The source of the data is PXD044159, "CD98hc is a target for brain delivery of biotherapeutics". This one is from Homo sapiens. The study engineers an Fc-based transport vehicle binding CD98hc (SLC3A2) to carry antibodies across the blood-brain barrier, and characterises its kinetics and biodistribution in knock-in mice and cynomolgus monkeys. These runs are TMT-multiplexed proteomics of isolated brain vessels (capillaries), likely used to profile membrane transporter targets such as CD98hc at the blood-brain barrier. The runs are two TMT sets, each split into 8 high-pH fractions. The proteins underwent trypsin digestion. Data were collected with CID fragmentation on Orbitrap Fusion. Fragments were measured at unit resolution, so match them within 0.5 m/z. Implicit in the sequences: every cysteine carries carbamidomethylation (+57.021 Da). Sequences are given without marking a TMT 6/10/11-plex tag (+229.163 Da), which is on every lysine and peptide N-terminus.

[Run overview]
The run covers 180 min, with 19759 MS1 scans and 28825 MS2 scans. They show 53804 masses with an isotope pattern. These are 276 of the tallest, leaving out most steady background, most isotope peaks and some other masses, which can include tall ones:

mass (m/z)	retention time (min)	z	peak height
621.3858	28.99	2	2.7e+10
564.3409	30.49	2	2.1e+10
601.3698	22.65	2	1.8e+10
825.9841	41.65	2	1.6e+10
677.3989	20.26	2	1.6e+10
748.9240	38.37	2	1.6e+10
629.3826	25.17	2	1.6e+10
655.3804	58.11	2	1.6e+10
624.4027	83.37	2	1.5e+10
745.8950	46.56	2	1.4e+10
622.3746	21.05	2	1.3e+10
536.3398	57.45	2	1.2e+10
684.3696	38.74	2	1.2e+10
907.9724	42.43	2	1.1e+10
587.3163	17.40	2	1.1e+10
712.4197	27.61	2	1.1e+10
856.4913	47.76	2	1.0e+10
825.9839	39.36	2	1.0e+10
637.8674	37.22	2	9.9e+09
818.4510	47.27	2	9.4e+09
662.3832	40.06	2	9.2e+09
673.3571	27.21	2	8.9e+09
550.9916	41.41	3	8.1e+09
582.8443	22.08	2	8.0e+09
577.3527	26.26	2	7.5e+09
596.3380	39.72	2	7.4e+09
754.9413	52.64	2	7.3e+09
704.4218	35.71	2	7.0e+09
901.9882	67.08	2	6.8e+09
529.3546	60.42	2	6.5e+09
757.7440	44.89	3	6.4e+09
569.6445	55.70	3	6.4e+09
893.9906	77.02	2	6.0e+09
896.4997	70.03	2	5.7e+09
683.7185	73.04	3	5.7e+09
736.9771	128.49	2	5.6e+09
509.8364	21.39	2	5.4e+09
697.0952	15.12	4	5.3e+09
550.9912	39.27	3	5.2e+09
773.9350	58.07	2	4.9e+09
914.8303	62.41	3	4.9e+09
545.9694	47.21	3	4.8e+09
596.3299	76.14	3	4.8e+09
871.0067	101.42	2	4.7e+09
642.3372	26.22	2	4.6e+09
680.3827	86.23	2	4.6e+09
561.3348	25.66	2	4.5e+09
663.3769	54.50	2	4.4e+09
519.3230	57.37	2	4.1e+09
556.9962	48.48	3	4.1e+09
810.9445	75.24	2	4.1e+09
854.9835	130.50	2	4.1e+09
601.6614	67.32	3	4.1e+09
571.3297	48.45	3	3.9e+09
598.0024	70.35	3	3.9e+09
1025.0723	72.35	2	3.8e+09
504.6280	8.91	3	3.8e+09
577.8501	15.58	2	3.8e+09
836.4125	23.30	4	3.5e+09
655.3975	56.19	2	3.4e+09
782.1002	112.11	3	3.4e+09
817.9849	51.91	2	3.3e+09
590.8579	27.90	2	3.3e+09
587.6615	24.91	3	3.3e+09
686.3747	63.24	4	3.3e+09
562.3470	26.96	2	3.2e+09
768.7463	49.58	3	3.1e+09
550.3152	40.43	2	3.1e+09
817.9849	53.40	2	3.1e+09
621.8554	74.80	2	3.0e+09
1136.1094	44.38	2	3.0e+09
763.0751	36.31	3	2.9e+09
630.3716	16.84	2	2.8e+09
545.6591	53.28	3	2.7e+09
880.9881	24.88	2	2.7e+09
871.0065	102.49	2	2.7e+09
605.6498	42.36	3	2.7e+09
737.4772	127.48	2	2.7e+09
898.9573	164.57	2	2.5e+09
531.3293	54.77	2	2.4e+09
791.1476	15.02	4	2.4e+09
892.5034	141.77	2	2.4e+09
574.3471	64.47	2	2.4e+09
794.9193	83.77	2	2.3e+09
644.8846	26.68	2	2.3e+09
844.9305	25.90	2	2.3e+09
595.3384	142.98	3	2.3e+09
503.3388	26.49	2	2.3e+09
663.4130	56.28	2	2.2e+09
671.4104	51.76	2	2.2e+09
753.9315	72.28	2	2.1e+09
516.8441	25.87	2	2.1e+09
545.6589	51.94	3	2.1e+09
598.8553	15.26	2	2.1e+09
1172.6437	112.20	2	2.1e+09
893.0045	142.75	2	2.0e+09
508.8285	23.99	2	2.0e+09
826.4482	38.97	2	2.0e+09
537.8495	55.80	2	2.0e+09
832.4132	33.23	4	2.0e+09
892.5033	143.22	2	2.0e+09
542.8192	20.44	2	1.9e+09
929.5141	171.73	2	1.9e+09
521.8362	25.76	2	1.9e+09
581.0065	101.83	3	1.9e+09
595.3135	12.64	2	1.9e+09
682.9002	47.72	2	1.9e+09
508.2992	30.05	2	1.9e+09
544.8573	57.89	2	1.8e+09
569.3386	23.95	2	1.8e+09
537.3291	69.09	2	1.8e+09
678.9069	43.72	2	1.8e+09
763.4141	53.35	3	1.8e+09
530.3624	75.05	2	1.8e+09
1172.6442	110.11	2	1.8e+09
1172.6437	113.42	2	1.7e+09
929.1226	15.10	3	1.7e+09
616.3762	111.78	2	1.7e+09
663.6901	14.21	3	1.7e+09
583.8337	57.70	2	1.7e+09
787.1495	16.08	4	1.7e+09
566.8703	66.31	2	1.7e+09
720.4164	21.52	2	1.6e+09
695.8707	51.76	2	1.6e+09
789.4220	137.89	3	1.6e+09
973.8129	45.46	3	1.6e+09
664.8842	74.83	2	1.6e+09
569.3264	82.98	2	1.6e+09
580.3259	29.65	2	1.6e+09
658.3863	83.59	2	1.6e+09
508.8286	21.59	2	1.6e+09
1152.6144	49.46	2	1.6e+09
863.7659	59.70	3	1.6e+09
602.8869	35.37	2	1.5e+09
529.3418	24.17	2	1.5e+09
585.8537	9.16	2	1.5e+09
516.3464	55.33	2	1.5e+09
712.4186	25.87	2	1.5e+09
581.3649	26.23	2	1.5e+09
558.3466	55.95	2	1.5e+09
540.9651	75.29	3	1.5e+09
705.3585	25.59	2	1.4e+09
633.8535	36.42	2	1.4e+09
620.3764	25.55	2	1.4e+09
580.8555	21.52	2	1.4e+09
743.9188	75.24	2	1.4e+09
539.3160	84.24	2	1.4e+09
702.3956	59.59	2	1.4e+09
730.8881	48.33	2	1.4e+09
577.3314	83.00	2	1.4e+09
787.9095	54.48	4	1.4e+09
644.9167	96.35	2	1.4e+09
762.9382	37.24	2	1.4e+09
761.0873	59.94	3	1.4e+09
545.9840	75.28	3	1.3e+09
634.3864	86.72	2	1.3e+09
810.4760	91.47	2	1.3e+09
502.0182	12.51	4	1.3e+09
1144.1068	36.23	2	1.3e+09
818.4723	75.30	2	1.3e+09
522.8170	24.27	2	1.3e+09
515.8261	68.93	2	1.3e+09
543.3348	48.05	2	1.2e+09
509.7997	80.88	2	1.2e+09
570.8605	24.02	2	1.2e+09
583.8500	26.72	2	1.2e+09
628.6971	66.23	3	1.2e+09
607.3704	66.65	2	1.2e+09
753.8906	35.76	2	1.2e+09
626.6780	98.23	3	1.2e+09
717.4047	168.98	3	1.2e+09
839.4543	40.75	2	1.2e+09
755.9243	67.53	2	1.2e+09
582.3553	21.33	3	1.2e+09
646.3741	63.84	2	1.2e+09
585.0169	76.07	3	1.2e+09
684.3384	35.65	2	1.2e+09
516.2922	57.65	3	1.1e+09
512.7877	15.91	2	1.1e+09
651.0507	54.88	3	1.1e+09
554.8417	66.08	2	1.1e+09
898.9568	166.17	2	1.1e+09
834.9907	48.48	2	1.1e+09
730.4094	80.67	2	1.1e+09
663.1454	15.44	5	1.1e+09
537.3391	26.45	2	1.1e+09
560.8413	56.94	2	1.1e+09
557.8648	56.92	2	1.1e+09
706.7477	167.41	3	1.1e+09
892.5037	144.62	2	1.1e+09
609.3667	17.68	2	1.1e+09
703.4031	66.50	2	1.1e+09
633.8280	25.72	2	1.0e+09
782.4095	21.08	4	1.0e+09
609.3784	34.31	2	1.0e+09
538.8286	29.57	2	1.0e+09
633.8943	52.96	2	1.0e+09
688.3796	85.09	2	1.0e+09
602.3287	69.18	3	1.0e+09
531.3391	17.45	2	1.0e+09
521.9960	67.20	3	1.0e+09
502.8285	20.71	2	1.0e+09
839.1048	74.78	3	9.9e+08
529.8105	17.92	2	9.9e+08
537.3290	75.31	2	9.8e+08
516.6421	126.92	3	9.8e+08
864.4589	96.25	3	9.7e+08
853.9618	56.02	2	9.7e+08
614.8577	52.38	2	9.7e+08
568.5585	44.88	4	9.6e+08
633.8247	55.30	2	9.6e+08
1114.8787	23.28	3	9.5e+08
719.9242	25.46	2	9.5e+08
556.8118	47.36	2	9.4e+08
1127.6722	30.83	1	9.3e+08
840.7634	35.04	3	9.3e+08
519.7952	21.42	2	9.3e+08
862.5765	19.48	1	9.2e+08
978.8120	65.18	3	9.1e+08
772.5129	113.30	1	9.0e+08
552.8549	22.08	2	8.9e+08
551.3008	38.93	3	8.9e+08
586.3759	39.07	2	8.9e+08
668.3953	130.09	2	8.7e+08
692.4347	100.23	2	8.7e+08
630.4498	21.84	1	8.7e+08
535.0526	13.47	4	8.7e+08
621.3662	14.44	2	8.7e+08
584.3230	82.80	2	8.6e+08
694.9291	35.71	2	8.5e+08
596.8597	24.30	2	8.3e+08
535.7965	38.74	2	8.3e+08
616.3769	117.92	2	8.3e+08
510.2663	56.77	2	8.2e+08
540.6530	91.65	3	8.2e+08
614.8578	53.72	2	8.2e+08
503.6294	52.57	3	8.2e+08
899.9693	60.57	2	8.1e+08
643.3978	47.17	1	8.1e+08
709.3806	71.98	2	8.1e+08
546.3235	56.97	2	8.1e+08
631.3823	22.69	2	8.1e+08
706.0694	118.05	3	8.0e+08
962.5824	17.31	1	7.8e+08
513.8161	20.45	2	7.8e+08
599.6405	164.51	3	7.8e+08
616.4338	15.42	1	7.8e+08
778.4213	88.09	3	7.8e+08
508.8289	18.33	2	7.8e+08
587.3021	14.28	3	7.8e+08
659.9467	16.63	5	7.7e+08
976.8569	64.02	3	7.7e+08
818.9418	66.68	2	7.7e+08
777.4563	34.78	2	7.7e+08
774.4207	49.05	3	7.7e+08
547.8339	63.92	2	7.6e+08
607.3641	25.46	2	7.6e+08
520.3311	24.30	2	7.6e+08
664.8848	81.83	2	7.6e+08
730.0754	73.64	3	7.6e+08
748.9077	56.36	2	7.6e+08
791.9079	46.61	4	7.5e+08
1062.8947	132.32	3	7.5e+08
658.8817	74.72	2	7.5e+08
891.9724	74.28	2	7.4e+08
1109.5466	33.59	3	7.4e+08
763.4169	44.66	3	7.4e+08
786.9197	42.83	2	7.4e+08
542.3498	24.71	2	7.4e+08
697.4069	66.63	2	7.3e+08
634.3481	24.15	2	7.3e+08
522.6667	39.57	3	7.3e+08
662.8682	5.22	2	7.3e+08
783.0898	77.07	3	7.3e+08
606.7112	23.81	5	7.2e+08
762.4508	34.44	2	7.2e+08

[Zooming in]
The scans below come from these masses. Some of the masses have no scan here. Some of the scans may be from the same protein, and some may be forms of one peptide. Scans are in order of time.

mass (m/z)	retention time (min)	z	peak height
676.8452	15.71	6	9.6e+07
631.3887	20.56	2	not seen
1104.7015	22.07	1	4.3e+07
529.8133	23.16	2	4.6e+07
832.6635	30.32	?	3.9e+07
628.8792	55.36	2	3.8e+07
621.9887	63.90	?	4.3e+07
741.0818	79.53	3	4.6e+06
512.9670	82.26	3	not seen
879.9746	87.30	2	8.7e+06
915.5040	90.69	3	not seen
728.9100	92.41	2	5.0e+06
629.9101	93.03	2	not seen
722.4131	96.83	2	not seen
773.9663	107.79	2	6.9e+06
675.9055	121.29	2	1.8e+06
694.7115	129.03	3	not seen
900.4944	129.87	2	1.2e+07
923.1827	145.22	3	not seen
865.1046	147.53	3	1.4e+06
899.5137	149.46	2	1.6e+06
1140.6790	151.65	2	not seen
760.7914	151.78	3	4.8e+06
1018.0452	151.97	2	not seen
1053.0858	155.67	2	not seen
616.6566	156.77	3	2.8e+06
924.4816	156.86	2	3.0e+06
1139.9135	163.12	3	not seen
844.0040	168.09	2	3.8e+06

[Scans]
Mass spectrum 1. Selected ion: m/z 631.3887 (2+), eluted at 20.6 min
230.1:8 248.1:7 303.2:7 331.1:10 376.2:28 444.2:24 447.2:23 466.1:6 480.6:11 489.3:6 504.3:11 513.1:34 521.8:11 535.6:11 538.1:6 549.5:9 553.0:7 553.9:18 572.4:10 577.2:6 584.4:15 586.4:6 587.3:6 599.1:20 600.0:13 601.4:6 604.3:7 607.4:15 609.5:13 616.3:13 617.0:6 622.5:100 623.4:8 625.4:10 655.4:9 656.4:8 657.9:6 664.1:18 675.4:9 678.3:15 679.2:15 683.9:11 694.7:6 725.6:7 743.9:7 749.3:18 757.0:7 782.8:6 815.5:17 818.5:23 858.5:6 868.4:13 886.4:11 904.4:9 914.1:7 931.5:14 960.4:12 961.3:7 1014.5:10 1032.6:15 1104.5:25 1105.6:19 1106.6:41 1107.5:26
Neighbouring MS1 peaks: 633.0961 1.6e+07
Explained peaks: a1 = 303.2; b1 = 331.1; y1 = 376.2; b2 = 444.2; y6 2+ = 466.1; y2 = 513.1; y3 = 584.4; b3 = 607.4; parent-H2O 2+ = 622.5; y4 = 655.4; b4 = 678.3; b5 = 749.3; y5 = 818.5; a6 = 858.5; b6-H2O = 868.4; b6 = 886.4; y6 = 931.5
Shortlist:
#1 TIYAAHK (confidence 98%)
Source protein: Synaptojanin-1 (SYNJ1, O43426)

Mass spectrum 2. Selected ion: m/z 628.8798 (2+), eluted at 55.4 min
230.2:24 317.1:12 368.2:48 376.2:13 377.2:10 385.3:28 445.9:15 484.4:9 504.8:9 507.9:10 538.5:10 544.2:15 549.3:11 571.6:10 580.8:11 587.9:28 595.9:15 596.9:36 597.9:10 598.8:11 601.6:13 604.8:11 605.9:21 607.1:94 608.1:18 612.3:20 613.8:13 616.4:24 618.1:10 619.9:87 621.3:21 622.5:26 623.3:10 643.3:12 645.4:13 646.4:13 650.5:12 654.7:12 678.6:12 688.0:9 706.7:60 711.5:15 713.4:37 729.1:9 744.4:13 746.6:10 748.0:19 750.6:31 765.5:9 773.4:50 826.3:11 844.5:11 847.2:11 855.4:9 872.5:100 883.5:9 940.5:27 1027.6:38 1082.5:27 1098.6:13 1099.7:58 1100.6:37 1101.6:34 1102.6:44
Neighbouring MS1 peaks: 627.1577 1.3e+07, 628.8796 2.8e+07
Explained peaks: b1 = 317.1; y3-NH3 = 368.2; y3 = 385.3; y4 = 484.4; b4 = 544.2; y5 = 612.3; parent-H2O 2+ = 619.9; b5 = 645.4; y6 = 713.4; b6 = 773.4; b7-NH3 = 855.4; b7 = 872.5; y8 = 883.5; y9 = 940.5; b9 = 1082.5
Shortlist:
#1 SGGLTQVPLR (confidence 99%)
Source protein: Chordin (CHRD, Q9H2X0)

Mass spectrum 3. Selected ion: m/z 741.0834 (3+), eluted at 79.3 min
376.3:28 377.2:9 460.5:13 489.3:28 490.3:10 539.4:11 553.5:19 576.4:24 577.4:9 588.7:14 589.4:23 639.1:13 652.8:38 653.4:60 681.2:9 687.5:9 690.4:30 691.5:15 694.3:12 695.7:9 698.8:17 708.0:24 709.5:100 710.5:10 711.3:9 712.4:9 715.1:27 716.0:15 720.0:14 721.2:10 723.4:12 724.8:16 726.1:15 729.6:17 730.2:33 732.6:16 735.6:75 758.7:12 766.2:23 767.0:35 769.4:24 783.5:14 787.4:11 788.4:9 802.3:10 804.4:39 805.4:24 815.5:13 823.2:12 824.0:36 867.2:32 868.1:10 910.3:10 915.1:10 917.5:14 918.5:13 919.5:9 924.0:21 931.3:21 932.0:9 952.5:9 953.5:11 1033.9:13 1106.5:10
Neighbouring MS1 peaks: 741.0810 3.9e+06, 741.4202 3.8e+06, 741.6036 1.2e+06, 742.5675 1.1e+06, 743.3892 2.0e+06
Explained peaks: y1 = 376.3; y1 isotope = 377.2; b5 2+ = 460.5; y2 = 489.3; y2 isotope = 490.3; b7 2+ = 553.5; y3 = 576.4; y3 isotope = 577.4; b9 2+ = 652.8; y4 = 690.4; y4 isotope = 691.5; b10 2+ = 709.5; y5-NH3 = 787.4; y5 = 804.4; y5 isotope = 805.4; b13 2+ = 867.2; y6 = 917.5
Shortlist:
#1 REQFESVAQLNNSLK (confidence 99%)
Source protein: Nesprin-2 (SYNE2, Q8WXH0)

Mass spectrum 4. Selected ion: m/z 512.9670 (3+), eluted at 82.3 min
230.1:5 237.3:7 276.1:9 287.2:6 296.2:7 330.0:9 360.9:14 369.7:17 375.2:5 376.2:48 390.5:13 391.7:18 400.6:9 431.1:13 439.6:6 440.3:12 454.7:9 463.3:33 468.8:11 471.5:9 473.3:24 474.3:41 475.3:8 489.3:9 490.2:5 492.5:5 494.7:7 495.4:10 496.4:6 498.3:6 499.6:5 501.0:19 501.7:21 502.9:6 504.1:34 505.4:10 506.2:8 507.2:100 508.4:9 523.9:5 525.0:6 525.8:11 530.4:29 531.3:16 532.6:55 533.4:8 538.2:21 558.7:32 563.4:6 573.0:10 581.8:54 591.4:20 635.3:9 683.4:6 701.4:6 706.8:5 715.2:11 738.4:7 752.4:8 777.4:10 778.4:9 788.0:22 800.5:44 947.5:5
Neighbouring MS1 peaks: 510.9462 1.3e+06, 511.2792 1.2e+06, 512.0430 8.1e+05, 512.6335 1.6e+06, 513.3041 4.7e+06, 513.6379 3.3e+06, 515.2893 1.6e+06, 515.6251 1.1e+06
Explained peaks: y3 2+ = 296.2; y1 = 376.2; y2 = 463.3; b2 = 474.3; b2 isotope = 475.3; parent-H2O 3+ = 507.2; y5 2+ = 532.6; b5 2+ = 538.2; b6 2+ = 581.8; y3 = 591.4
Shortlist:
#1 DEKDQSK (confidence 90%)
Source protein: Heterochromatin protein 1-binding protein 3 (HP1BP3, Q5SSJ5)

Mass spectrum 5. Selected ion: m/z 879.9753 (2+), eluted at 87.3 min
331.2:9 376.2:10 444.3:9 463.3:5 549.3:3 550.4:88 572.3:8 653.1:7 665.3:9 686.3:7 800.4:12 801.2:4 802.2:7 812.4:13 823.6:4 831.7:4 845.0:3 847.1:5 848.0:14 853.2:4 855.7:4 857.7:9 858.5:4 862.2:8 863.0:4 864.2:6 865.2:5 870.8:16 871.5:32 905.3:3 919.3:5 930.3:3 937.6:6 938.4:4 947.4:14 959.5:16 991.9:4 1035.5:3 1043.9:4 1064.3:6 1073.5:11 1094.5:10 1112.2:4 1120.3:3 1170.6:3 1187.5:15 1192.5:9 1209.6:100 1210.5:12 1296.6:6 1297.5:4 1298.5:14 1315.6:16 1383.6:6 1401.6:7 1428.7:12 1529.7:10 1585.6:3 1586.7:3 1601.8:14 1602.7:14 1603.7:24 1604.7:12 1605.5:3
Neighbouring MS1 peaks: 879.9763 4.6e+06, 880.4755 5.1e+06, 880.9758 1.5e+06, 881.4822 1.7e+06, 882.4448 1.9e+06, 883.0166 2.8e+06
Explained peaks: b1 = 331.2; y1 = 376.2; b2 = 444.3; y2 = 463.3; y3 = 550.4; b3 = 572.3; y4 = 665.3; b4 = 686.3; b5 = 800.4; y5 = 812.4; parent-H2O 2+ = 870.8; b6 = 947.4; y6 = 959.5; y7 = 1073.5; b7 = 1094.5; y8-NH3 = 1170.6; y8 = 1187.5; b8-NH3 = 1192.5; b8 = 1209.6; b8 isotope = 1210.5; b9 = 1296.6; y9-NH3 = 1298.5; y9 = 1315.6; b10 = 1383.6; y10 = 1428.7
Shortlist:
#1 TIQNNFFDSSK (confidence 99%)
Source protein: Synaptojanin-1 (SYNJ1, O43426)

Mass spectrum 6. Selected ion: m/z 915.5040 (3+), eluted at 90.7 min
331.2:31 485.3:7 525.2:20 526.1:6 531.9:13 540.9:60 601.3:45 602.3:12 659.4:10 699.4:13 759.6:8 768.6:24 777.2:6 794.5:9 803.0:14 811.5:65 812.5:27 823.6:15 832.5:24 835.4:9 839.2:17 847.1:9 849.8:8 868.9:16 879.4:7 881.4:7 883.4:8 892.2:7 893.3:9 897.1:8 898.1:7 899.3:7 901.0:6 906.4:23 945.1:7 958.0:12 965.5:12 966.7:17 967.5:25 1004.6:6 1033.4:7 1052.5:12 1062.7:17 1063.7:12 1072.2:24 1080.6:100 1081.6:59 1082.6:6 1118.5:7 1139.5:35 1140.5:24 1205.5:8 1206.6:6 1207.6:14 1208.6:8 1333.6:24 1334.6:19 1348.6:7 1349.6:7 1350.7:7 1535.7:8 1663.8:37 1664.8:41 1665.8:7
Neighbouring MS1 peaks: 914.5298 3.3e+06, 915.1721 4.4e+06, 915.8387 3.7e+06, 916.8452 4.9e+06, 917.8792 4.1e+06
Explained peaks: b1 = 331.2; b3 = 485.3; y8 2+ = 540.9; y3 = 601.3; y3 isotope = 602.3; b14-H2O 2+ = 759.6; b14 2+ = 768.6; y13 2+ = 803.0; y5 = 811.5; y5 isotope = 812.5; b15-H2O 2+ = 823.6; b15 2+ = 832.5; y16-H2O 2+ = 945.1; b18-H2O 2+ = 958.0; b8 = 965.5; b18 2+ = 967.5; b9 = 1052.5; y8-H2O = 1062.7; y8-H2O isotope = 1063.7; b20 2+ = 1072.2; y8 = 1080.6; b10 = 1139.5; b10 isotope = 1140.5; y22 2+ = 1207.6; b12 = 1349.6; b12 isotope = 1350.7; b14 = 1535.7; b15 = 1663.8; b15 isotope = 1664.8
Shortlist:
#1 TPGPPSAQSSPIDAQPATPLPQK at M+1 (confidence 75%)
#2 TPGPPSAQSSPIDAQ[Deamidated]PATPLPQK (confidence 10%)
#3 anything else (confidence 15%)
Deamidation and a 13C precursor both add about 1 Da.
Source protein: Synaptojanin-1 (SYNJ1, O43426)

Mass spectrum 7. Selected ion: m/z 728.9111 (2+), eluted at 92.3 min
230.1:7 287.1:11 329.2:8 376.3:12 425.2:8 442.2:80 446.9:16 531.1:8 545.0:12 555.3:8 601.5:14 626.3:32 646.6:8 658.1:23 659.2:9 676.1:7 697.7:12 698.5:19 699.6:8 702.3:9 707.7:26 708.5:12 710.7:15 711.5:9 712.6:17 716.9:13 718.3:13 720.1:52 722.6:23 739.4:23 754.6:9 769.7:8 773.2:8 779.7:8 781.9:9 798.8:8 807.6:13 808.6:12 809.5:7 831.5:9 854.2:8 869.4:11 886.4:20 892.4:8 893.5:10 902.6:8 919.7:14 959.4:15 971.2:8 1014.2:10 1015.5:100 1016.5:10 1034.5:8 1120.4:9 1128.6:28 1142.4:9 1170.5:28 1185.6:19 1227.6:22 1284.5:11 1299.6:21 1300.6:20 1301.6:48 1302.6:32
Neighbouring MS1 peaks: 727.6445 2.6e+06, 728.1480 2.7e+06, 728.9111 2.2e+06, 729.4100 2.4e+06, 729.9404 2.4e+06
Explained peaks: b1 = 287.1; y3 = 329.2; y4-NH3 = 425.2; y4 = 442.2; b4 = 555.3; b5 = 626.3; y6 = 718.3; parent-H2O 2+ = 720.1; b6 = 739.4; y7 = 831.5; b7-NH3 = 869.4; b7 = 886.4; y8 = 902.6; y9 = 959.4; b8 = 1015.5; b8 isotope = 1016.5; b9 = 1128.6; y11 = 1170.5; b10 = 1185.6
Shortlist:
#1 GPNGAIFELGPR (confidence 99%)
Source protein: Protoporphyrinogen oxidase (PPOX, P50336)

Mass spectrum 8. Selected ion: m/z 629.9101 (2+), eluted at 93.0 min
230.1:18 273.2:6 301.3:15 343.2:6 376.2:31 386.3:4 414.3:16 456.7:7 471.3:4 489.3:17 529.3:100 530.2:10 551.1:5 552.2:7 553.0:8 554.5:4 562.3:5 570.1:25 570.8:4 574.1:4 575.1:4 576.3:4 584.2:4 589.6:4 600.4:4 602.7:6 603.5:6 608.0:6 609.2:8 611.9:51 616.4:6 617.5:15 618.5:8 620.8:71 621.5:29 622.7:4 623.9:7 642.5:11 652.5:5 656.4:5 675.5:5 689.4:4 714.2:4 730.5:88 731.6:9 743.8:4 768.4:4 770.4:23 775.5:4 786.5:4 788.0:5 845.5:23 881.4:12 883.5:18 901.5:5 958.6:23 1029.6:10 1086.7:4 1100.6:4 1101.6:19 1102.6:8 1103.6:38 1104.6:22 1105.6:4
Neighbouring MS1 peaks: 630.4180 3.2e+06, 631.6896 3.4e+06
Explained peaks: a1 = 273.2; b1 = 301.3; y1 = 376.2; a2 = 386.3; b2 = 414.3; y2 = 489.3; b3 = 529.3; b3 isotope = 530.2; y3-NH3 = 600.4; y3 = 617.5; y3 isotope = 618.5; parent-H2O 2+ = 620.8; b4 = 642.5; y4 = 730.5; y4 isotope = 731.6; b5 = 770.4; y5 = 845.5; b6 = 883.5; y6 = 958.6
Shortlist:
#1 AIDLQIK (confidence 99%)
Source protein: Nesprin-2 (SYNE2, Q8WXH0)

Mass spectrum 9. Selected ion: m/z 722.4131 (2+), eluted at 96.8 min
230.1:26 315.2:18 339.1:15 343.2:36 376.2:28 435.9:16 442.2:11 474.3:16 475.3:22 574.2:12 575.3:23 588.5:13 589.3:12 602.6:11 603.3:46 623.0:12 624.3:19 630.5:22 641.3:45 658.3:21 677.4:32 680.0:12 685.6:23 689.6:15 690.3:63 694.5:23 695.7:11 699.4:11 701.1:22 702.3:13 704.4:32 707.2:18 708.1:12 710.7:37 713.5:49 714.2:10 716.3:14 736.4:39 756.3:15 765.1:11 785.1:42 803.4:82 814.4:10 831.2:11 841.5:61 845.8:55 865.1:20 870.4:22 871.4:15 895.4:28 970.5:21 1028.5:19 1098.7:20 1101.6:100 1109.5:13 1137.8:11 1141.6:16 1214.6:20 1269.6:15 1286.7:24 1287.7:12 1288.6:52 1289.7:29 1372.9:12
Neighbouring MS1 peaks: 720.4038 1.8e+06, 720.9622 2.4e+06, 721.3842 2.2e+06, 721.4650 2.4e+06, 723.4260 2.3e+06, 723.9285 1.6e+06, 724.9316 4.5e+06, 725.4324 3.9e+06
Explained peaks: a1 = 315.2; b1 = 343.2; b2 = 474.3; a3 = 575.3; b3 = 603.3; y5-NH3 = 624.3; y5 = 641.3; b4 = 690.3; parent-H2O 2+ = 713.5; b5 = 803.4; y7 = 841.5; y8 = 970.5; b7 = 1028.5; y9 = 1101.6; b8 = 1141.6; b9 = 1269.6
Shortlist:
#1 IMESLPQIQR (confidence 99%)
Source protein: Nesprin-2 (SYNE2, Q8WXH0)

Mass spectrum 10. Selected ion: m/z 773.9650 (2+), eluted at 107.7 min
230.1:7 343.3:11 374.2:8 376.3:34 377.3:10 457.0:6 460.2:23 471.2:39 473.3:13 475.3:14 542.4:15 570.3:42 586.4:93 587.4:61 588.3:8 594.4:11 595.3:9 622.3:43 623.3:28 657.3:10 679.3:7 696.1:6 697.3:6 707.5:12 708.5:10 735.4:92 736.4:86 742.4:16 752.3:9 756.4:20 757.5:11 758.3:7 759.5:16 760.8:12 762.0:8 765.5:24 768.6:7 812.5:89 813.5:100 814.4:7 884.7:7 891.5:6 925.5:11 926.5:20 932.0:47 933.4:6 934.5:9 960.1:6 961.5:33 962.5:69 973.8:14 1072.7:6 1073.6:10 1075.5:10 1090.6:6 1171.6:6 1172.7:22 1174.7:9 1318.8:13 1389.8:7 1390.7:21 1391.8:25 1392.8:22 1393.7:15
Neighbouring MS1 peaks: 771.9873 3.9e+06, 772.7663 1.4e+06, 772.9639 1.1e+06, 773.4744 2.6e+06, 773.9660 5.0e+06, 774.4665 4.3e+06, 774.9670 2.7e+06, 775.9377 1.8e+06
Explained peaks: b2 = 374.2; y1 = 376.3; y1 isotope = 377.3; b3 = 475.3; y3 = 586.4; a4 = 594.4; b4 = 622.3; a5 = 707.5; b5 = 735.4; y5 = 812.5; y6 = 925.5; b7 = 961.5; y7 = 1072.7; b9 = 1171.6
Shortlist:
#1 GSTFLPEPLK (confidence 99%)
Source protein: Synaptojanin-1 (SYNJ1, O43426)

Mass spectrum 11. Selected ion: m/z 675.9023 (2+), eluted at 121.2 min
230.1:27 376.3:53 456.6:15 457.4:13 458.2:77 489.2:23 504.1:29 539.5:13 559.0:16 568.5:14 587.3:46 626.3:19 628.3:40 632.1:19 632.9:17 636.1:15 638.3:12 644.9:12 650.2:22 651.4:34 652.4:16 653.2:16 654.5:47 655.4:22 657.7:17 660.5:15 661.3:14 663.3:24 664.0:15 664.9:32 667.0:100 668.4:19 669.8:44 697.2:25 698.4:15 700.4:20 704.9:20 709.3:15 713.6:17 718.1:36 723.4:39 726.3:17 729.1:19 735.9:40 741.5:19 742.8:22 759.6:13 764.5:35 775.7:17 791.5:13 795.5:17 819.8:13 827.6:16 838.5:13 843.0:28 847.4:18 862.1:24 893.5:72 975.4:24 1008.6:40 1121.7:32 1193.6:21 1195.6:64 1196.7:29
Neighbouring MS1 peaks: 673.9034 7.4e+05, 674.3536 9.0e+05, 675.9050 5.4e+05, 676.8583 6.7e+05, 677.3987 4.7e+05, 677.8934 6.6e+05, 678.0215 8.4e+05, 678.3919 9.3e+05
Explained peaks: y1 = 376.3; b2 = 458.2; b3 = 587.3; y3 = 651.4; y3 isotope = 652.4; parent-H2O 2+ = 667.0; b4 = 700.4; y4 = 764.5; b5 = 847.4; y5 = 893.5; b6 = 975.4; y6 = 1008.6
Shortlist:
#1 IDELFQK (confidence 99%)
Source protein: Nesprin-2 (SYNE2, Q8WXH0)

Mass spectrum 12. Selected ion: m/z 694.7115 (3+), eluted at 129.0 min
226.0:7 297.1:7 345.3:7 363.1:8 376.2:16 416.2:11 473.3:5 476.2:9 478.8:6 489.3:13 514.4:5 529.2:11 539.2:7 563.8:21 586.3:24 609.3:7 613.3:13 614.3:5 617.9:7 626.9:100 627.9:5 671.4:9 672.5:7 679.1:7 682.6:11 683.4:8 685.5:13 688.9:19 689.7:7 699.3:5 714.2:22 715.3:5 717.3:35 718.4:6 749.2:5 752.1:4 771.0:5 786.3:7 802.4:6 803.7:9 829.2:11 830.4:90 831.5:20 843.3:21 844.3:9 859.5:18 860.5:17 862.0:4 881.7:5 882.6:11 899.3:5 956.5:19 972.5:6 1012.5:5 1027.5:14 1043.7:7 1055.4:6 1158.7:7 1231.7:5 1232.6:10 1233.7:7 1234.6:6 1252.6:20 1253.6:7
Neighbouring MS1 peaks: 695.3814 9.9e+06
Explained peaks: y3 = 363.1; y4 = 476.2; y8 2+ = 478.8; y9 2+ = 514.4; b9 2+ = 563.8; b4 = 586.3; y5 = 613.3; y5 isotope = 614.3; y11 2+ = 626.9; parent-H2O 3+ = 688.9; b5-H2O = 699.3; y6 = 714.2; y6 isotope = 715.3; b5 = 717.3; b5 isotope = 718.4; a6 = 802.4; b13 2+ = 803.7; b6 = 830.4; b6 isotope = 831.5; y7 = 843.3; y7 isotope = 844.3; y8 = 956.5; y9 = 1027.5; b8 = 1055.4; y11 = 1252.6; y11 isotope = 1253.6
Shortlist:
#1 GGLEMLPQALETHLTSR (confidence 99%)
Source protein: Protoporphyrinogen oxidase (PPOX, P50336)

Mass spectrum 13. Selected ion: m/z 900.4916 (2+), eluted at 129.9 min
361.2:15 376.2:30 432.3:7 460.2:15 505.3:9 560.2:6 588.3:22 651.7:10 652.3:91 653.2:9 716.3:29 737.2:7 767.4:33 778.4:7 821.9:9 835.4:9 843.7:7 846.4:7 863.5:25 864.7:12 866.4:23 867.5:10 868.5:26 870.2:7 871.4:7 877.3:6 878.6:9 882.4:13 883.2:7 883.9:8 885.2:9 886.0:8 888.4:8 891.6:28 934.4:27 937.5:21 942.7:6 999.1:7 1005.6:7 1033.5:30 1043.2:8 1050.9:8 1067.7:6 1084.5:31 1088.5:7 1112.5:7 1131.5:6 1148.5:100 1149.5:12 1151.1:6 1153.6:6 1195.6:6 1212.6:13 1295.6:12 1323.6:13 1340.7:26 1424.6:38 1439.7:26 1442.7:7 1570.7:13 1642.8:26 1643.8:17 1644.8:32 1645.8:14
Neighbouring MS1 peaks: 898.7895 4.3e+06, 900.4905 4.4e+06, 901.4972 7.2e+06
Explained peaks: b1 = 361.2; y1 = 376.2; a2 = 432.3; b2 = 460.2; y2 = 505.3; a3 = 560.2; b3 = 588.3; y3 = 652.3; y3 isotope = 653.2; b4 = 716.3; y4 = 767.4; b5-NH3 = 846.4; b5 = 863.5; y5 = 866.4; y5 isotope = 867.5; parent-H2O 2+ = 891.6; b6 = 934.4; y6 = 937.5; a7 = 1005.6; b7 = 1033.5; y7 = 1084.5; b8-NH3 = 1131.5; b8 = 1148.5; b8 isotope = 1149.5; y8-NH3 = 1195.6; y8 = 1212.6; b9 = 1295.6; y9-NH3 = 1323.6; y9 = 1340.7; b10 = 1424.6; y10 = 1439.7
Shortlist:
#1 MVQQFAVDFEK (confidence 99%)
Source protein: Dynamin-1 (DNM1, Q05193) (or a close relative)

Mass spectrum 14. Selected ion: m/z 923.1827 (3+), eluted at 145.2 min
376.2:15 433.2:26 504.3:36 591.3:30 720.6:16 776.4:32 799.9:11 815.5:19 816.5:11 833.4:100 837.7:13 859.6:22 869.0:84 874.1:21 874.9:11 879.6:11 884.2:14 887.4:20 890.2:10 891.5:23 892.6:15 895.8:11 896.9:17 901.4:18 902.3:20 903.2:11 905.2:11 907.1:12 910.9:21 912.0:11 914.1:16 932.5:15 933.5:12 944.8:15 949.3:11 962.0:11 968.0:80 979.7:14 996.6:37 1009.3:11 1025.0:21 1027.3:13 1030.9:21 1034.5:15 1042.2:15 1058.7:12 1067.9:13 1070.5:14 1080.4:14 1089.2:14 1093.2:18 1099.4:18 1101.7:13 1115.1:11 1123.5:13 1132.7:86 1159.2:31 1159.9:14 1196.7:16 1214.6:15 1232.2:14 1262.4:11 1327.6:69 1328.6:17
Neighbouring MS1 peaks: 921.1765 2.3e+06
Explained peaks: y1 = 376.2; y2 = 433.2; y3 = 504.3; y4 = 591.3; y6 = 776.4; y7 = 833.4; b15 2+ = 869.0; y16 2+ = 891.5; y8 = 932.5; y17 2+ = 949.3; b17 2+ = 968.0; b18 2+ = 996.6; b19 2+ = 1025.0; b20 2+ = 1089.2; b21 2+ = 1132.7; b22-H2O 2+ = 1159.2; b23 2+ = 1196.7; b10 = 1214.6; b11 = 1327.6; b11 isotope = 1328.6
Shortlist:
#1 SAIGQNADLDLPQIAVVGGQSAGK (confidence 99%)
Source protein: Dynamin-1 (DNM1, Q05193)

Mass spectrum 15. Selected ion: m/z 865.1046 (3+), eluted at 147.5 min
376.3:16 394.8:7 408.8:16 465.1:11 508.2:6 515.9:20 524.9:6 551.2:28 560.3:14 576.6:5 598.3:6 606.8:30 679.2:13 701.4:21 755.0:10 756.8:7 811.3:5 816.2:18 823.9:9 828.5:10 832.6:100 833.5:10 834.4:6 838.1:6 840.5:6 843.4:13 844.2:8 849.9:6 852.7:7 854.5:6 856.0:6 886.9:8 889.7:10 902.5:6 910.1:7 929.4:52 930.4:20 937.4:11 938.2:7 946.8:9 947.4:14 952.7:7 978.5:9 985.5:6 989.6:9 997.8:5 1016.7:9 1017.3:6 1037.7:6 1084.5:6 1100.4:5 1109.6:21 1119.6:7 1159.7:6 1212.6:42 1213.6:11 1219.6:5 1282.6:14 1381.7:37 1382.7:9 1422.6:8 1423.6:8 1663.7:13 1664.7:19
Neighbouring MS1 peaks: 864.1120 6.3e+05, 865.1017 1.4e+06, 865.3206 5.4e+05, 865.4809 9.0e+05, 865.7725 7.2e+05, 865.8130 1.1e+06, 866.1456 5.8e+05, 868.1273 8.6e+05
Explained peaks: y3 = 376.3; b5 2+ = 408.8; b6 2+ = 465.1; b2 = 508.2; y5 = 560.3; y10 2+ = 606.8; b4 = 679.2; b12 2+ = 755.0; b5 = 816.2; b13 2+ = 828.5; y15 2+ = 832.6; b14 2+ = 910.1; b6 = 929.4; b6 isotope = 930.4; y8 = 937.4; y8 isotope = 938.2; b16 2+ = 1016.7; y9 = 1084.5; y10 = 1212.6; y10 isotope = 1213.6; y12 = 1422.6; y12 isotope = 1423.6; y15 = 1663.7
Shortlist:
#1 YDGNHIPGSPLQFYVDAINSR at M+1 (confidence 80%)
#2 YDGNHIPGSPLQ[Deamidated]FYVDAINSR (confidence 5%)
#3 anything else (confidence 15%)
Deamidation and a 13C precursor both add about 1 Da.
Source protein: Filamin-C (FLNC, Q14315)

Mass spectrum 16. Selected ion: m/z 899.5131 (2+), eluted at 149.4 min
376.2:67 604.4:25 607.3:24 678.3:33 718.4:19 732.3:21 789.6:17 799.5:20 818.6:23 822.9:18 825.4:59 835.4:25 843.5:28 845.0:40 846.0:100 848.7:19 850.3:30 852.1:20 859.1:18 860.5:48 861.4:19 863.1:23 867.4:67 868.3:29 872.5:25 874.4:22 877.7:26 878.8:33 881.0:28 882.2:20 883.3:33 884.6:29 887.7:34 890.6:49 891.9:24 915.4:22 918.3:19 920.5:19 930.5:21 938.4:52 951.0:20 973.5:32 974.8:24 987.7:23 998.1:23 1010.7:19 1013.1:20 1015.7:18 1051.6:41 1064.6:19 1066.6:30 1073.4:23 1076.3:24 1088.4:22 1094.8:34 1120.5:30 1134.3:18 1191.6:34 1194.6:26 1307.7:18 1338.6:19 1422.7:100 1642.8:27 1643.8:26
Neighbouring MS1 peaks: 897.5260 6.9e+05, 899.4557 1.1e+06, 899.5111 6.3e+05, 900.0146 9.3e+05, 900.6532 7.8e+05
Explained peaks: y1 = 376.2; y3 = 604.4; b3 = 607.3; b4 = 678.3; y4 = 732.3; b5 = 825.4; y5 = 860.5; y5 isotope = 861.4; parent-H2O 2+ = 890.6; b6-H2O = 920.5; b6 = 938.4; y6 = 973.5; b7 = 1066.6; y7 = 1120.5; y8 = 1191.6; b8 = 1194.6; b9 = 1307.7; y9 = 1338.6; b10 = 1422.7
Shortlist:
#1 ETFAFIQQLDK (confidence 99%)
Source protein: Nesprin-2 (SYNE2, Q8WXH0)

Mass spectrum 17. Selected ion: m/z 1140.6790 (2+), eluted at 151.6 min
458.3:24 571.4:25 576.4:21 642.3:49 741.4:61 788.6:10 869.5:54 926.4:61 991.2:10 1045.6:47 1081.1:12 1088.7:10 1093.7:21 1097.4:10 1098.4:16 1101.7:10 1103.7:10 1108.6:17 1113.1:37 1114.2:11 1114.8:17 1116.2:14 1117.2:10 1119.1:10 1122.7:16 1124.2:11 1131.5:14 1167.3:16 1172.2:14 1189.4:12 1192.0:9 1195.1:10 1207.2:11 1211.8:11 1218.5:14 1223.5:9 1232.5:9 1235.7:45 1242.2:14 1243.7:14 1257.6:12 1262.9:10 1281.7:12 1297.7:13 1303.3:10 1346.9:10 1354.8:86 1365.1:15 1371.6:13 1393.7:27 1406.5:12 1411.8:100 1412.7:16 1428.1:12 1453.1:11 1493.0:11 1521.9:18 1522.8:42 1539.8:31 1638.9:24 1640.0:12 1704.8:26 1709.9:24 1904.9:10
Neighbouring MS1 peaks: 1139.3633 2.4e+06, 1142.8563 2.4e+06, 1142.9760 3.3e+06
Explained peaks: b2 = 458.3; b3 = 571.4; y3 = 576.4; b4 = 642.3; b5 = 741.4; y5 = 788.6; b6 = 869.5; b7 = 926.4; y8 = 1045.6; parent-H2O 2+ = 1131.5; b10-NH3 = 1218.5; b10 = 1235.7; y10 = 1257.6; y11 = 1354.8; b12 = 1393.7; y12 = 1411.8; y12 isotope = 1412.7; y13-NH3 = 1522.8; y13 = 1539.8; y14 = 1638.9; y14 isotope = 1640.0; b15 = 1704.8; y15 = 1709.9
Shortlist:
#1 EVIAVQGPPDGTVLVSIK (confidence 99%)
Source protein: Synaptojanin-1 (SYNJ1, O43426)

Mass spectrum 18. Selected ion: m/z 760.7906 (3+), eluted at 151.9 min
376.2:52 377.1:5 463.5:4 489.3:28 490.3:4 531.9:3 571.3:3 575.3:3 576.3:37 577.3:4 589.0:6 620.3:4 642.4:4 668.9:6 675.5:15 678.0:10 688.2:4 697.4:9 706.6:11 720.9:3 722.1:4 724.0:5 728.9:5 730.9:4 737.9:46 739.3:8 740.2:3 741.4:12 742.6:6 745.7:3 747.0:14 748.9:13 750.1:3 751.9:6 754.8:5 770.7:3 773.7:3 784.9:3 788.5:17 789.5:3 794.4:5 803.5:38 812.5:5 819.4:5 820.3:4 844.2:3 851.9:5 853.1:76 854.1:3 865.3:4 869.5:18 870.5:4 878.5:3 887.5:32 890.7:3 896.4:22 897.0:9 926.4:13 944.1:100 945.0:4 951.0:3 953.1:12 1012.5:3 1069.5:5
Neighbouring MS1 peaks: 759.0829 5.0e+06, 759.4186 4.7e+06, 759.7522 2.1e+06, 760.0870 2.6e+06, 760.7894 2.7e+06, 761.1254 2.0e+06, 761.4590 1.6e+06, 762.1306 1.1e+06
Same neutral mass as scan 17, at another charge and at about the same time. Recurring here: scan 17's b3, b4, b5, b6, b7, y3 and y5.
Explained peaks: y1 = 376.2; y1 isotope = 377.1; y2 = 489.3; y2 isotope = 490.3; b3 = 571.3; y3 = 576.3; y3 isotope = 577.3; b4 = 642.4; y4 = 675.5; y11 2+ = 678.0; b12 2+ or y12-H2O 2+ = 697.4; y12 2+ = 706.6; b13-H2O 2+ = 737.9; b5 = 741.4; b5 isotope = 742.6; b13 2+ = 747.0; y5 = 788.5; y5 isotope = 789.5; b14 2+ = 803.5; b15 2+ = 853.1; b6 = 869.5; y6 = 887.5; b16 2+ = 896.4; b7 = 926.4; b17-H2O 2+ = 944.1; b17 2+ = 953.1
Shortlist:
#1 EVIAVQGPPDGTVLVSIK (confidence 99%)
Source protein: Synaptojanin-1 (SYNJ1, O43426)

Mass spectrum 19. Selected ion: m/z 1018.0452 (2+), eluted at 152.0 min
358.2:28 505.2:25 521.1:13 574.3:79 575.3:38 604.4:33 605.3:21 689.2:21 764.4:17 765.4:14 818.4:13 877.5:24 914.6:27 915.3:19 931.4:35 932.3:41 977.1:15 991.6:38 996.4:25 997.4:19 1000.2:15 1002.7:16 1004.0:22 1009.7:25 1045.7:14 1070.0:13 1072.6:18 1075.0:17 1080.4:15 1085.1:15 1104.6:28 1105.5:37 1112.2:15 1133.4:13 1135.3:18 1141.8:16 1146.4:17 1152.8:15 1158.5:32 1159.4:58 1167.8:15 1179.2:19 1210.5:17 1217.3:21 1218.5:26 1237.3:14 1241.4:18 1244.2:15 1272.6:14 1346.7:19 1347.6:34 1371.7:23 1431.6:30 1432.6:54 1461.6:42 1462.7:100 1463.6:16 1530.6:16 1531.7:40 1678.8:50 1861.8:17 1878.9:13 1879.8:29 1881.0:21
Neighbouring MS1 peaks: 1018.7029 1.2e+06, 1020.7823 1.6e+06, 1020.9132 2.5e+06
Explained peaks: b1 = 358.2; b2 = 505.2; y5 = 574.3; y5 isotope = 575.3; b3 = 604.4; y6 = 689.2; b4 = 764.4; y7 = 818.4; b5 = 877.5; y8 = 931.4; b6 = 991.6; b7 = 1104.6; y10 = 1158.5; b9 = 1346.7; y12 = 1431.6; b10 = 1461.6; y13 = 1530.6
Shortlist:
#1 QFVCINILEDTQAVR (confidence 99%)
Source protein: WD repeat-containing protein 47 (WDR47, O94967)

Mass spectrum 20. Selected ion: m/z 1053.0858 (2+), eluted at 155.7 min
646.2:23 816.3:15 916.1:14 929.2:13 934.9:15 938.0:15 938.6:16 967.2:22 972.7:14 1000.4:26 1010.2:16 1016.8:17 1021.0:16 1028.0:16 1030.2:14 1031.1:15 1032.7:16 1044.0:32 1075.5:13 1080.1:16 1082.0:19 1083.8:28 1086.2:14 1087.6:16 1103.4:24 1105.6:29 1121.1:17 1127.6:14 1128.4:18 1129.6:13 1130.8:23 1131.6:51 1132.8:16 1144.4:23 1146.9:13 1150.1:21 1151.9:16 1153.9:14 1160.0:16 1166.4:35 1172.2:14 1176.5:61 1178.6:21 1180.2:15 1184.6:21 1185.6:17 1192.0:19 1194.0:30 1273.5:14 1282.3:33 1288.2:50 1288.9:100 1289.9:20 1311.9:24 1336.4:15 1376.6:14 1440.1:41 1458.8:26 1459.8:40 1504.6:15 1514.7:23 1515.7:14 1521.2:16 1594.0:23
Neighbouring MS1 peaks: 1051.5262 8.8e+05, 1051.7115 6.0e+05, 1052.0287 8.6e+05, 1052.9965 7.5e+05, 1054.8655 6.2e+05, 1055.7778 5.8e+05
Explained peaks: b5 = 816.3; b6 = 929.2; b7 = 1000.4; parent-H2O 2+ = 1044.0; b8 = 1087.6; y7 = 1105.6; y8 = 1176.5; b9 = 1273.5; y10 = 1376.6; y11 = 1504.6
Shortlist:
#1 ELEQSLASWTQNLK (confidence 90%)
Source protein: Nesprin-2 (SYNE2, Q8WXH0)

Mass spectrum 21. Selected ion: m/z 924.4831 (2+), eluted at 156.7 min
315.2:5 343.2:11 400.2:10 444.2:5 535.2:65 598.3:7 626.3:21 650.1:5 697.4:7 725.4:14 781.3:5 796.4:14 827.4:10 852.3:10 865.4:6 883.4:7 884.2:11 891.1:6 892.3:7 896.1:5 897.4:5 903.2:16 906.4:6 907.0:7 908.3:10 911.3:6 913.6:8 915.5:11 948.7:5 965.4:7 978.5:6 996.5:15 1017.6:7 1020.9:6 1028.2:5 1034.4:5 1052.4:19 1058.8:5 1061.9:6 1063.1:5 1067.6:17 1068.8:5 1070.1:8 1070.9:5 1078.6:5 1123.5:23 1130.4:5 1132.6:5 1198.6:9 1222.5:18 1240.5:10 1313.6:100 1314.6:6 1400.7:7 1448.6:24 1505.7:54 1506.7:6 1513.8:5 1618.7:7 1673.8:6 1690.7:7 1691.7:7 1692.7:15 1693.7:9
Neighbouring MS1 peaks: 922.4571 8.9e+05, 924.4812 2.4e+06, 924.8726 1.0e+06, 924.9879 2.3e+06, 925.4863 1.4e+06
Explained peaks: a1 = 315.2; b1 = 343.2; b2 = 400.2; y4 = 535.2; a4 = 598.3; b4 = 626.3; y5 = 650.1; a5 = 697.4; b5 = 725.4; y6 = 781.3; b6 = 796.4; y7 = 852.3; b7-H2O = 865.4; b7 = 883.4; parent-H2O 2+ = 915.5; y8 = 965.4; b8-H2O = 978.5; b8 = 996.5; y9-H2O = 1034.4; y9 = 1052.4; b9 = 1067.6; y10 = 1123.5; b10 = 1198.6; y11 = 1222.5; b11 = 1313.6; b11 isotope = 1314.6; b12 = 1400.7; y13 = 1448.6; y14 = 1505.7; y14 isotope = 1506.7; b13 = 1513.8; b14 = 1673.8
Shortlist:
#1 LGPEVASLAMDSLCR (confidence 99%)
Source protein: Protoporphyrinogen oxidase (PPOX, P50336)

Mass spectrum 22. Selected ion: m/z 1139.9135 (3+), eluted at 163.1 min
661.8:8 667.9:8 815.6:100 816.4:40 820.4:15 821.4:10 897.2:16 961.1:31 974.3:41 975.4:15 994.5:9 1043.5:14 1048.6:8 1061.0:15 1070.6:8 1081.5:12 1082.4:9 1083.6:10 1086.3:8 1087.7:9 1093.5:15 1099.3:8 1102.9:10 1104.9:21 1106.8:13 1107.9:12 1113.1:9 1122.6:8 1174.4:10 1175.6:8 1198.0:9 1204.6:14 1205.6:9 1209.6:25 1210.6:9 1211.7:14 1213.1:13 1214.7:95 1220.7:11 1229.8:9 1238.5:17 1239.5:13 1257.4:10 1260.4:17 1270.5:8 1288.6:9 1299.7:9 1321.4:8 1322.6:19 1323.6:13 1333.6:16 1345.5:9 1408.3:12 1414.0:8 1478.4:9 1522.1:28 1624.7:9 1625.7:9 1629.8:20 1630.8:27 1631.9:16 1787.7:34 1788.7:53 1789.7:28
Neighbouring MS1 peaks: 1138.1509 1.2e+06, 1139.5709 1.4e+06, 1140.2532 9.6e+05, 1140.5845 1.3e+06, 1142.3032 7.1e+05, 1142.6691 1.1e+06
Explained peaks: y10 2+ = 661.8; y13 2+ = 815.6; b6 = 820.4; b6 isotope = 821.4; y14 2+ = 897.2; y7 = 994.5; y8 = 1081.5; y8 isotope = 1082.4; y17 2+ = 1106.8; b10 = 1204.6; b10 isotope = 1205.6; y9 = 1209.6; y9 isotope = 1210.6; y10 = 1322.6; y10 isotope = 1323.6; b11 = 1333.6; b13 = 1624.7; b13 isotope = 1625.7; y13 = 1629.8; b14 = 1787.7
Shortlist:
#1 YLAGADPSTVEMCYPPIIQSGGNYNLK at M+1 (confidence 50%)
#2 YLAGADPSTVEMCYPPIIQ[Deamidated]SGGNYNLK (confidence 5%)
#3 anything else (confidence 45%)
Deamidation and a 13C precursor both add about 1 Da.
Source protein: FACT complex subunit SPT16 (SUPT16H, Q9Y5B9), if the peptide is right

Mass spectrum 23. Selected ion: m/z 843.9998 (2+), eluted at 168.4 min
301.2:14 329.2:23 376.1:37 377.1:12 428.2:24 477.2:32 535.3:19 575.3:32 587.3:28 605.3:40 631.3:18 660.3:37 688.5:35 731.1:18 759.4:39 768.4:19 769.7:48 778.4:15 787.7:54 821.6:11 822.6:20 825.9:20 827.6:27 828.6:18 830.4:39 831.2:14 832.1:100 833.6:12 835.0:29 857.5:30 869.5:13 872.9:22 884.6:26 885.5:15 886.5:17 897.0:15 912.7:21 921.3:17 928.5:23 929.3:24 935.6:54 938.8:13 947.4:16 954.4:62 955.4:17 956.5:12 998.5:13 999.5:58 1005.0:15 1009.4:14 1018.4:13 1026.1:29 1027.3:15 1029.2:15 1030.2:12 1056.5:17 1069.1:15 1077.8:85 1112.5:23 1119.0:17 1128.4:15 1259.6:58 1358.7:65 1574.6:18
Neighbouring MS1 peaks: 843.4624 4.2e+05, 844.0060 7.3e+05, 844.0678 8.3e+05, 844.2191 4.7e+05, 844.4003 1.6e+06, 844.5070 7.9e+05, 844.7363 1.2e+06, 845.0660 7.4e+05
Explained peaks: a1 = 301.2; b1 = 329.2; b2 = 428.2; b3 = 575.3; y5 = 631.3; b4 = 688.5; b5 = 759.4; b6 = 830.4; parent-H2O 2+ = 835.0; y7 = 857.5; y8 = 928.5; y9 = 999.5; b8 = 1056.5; y10 = 1112.5; y11 = 1259.6; y12 = 1358.7
Shortlist:
#1 VVFIAAPELETLR (confidence 99%)
Source protein: Protein PALS2 (PALS2, Q9NZW5)

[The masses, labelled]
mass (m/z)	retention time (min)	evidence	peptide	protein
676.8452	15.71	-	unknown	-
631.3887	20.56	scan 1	TIYAAHK	SYNJ1
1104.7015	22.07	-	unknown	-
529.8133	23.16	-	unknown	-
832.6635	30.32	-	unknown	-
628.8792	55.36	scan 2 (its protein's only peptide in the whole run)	SGGLTQVPLR	CHRD (rests on one peptide)
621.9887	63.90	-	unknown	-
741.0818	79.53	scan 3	REQFESVAQLNNSLK	SYNE2
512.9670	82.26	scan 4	DEKDQSK	HP1BP3
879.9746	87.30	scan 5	TIQNNFFDSSK	SYNJ1
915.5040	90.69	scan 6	TPGPPSAQSSPIDAQPATPLPQK at M+1 (uncertain)	SYNJ1
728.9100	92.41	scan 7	GPNGAIFELGPR	PPOX
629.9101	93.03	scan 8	AIDLQIK	SYNE2
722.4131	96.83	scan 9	IMESLPQIQR	SYNE2
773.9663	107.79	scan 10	GSTFLPEPLK	SYNJ1
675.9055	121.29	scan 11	IDELFQK	SYNE2
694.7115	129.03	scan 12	GGLEMLPQALETHLTSR	PPOX
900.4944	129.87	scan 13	MVQQFAVDFEK	DNM1 (or a close relative)
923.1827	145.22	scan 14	SAIGQNADLDLPQIAVVGGQSAGK	DNM1
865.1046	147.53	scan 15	YDGNHIPGSPLQFYVDAINSR at M+1 (uncertain)	FLNC
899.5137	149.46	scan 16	ETFAFIQQLDK	SYNE2
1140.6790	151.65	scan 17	EVIAVQGPPDGTVLVSIK	SYNJ1
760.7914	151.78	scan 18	EVIAVQGPPDGTVLVSIK	SYNJ1
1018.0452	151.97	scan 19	QFVCINILEDTQAVR	WDR47
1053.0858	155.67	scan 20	ELEQSLASWTQNLK	SYNE2
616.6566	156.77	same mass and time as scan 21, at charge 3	LGPEVASLAMDSLCR	PPOX
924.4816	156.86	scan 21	LGPEVASLAMDSLCR	PPOX
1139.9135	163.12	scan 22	YLAGADPSTVEMCYPPIIQSGGNYNLK at M+1 (uncertain)	SUPT16H, if the peptide is right
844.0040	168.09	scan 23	VVFIAAPELETLR	PALS2

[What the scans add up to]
- Scans 1, 5, 6, 10, 17 and 18: 5 peptides of Synaptojanin-1 (SYNJ1, O43426). These scans cover residues 191-197, 462-472, 884-901, 1075-1097 and 1233-1242 of its 1573 residues.
- Scans 3, 8, 9, 11, 16 and 20: 6 peptides of Nesprin-2 (SYNE2, Q8WXH0). These scans cover residues 1987-2001, 3057-3063, 3878-3887, 5251-5257, 5853-5866 and 6019-6029 of its 6885 residues.
- Scans 7, 12 and 21: 3 peptides of Protoporphyrinogen oxidase (PPOX, P50336). These scans cover residues 48-59, 154-168 and 231-247 of its 477 residues.
- Scans 13 and 14: 2 peptides of Dynamin-1 (DNM1, Q05193). These scans cover residues 21-44 and 332-342 of its 864 residues. 1 of the peptides could also come from a close relative.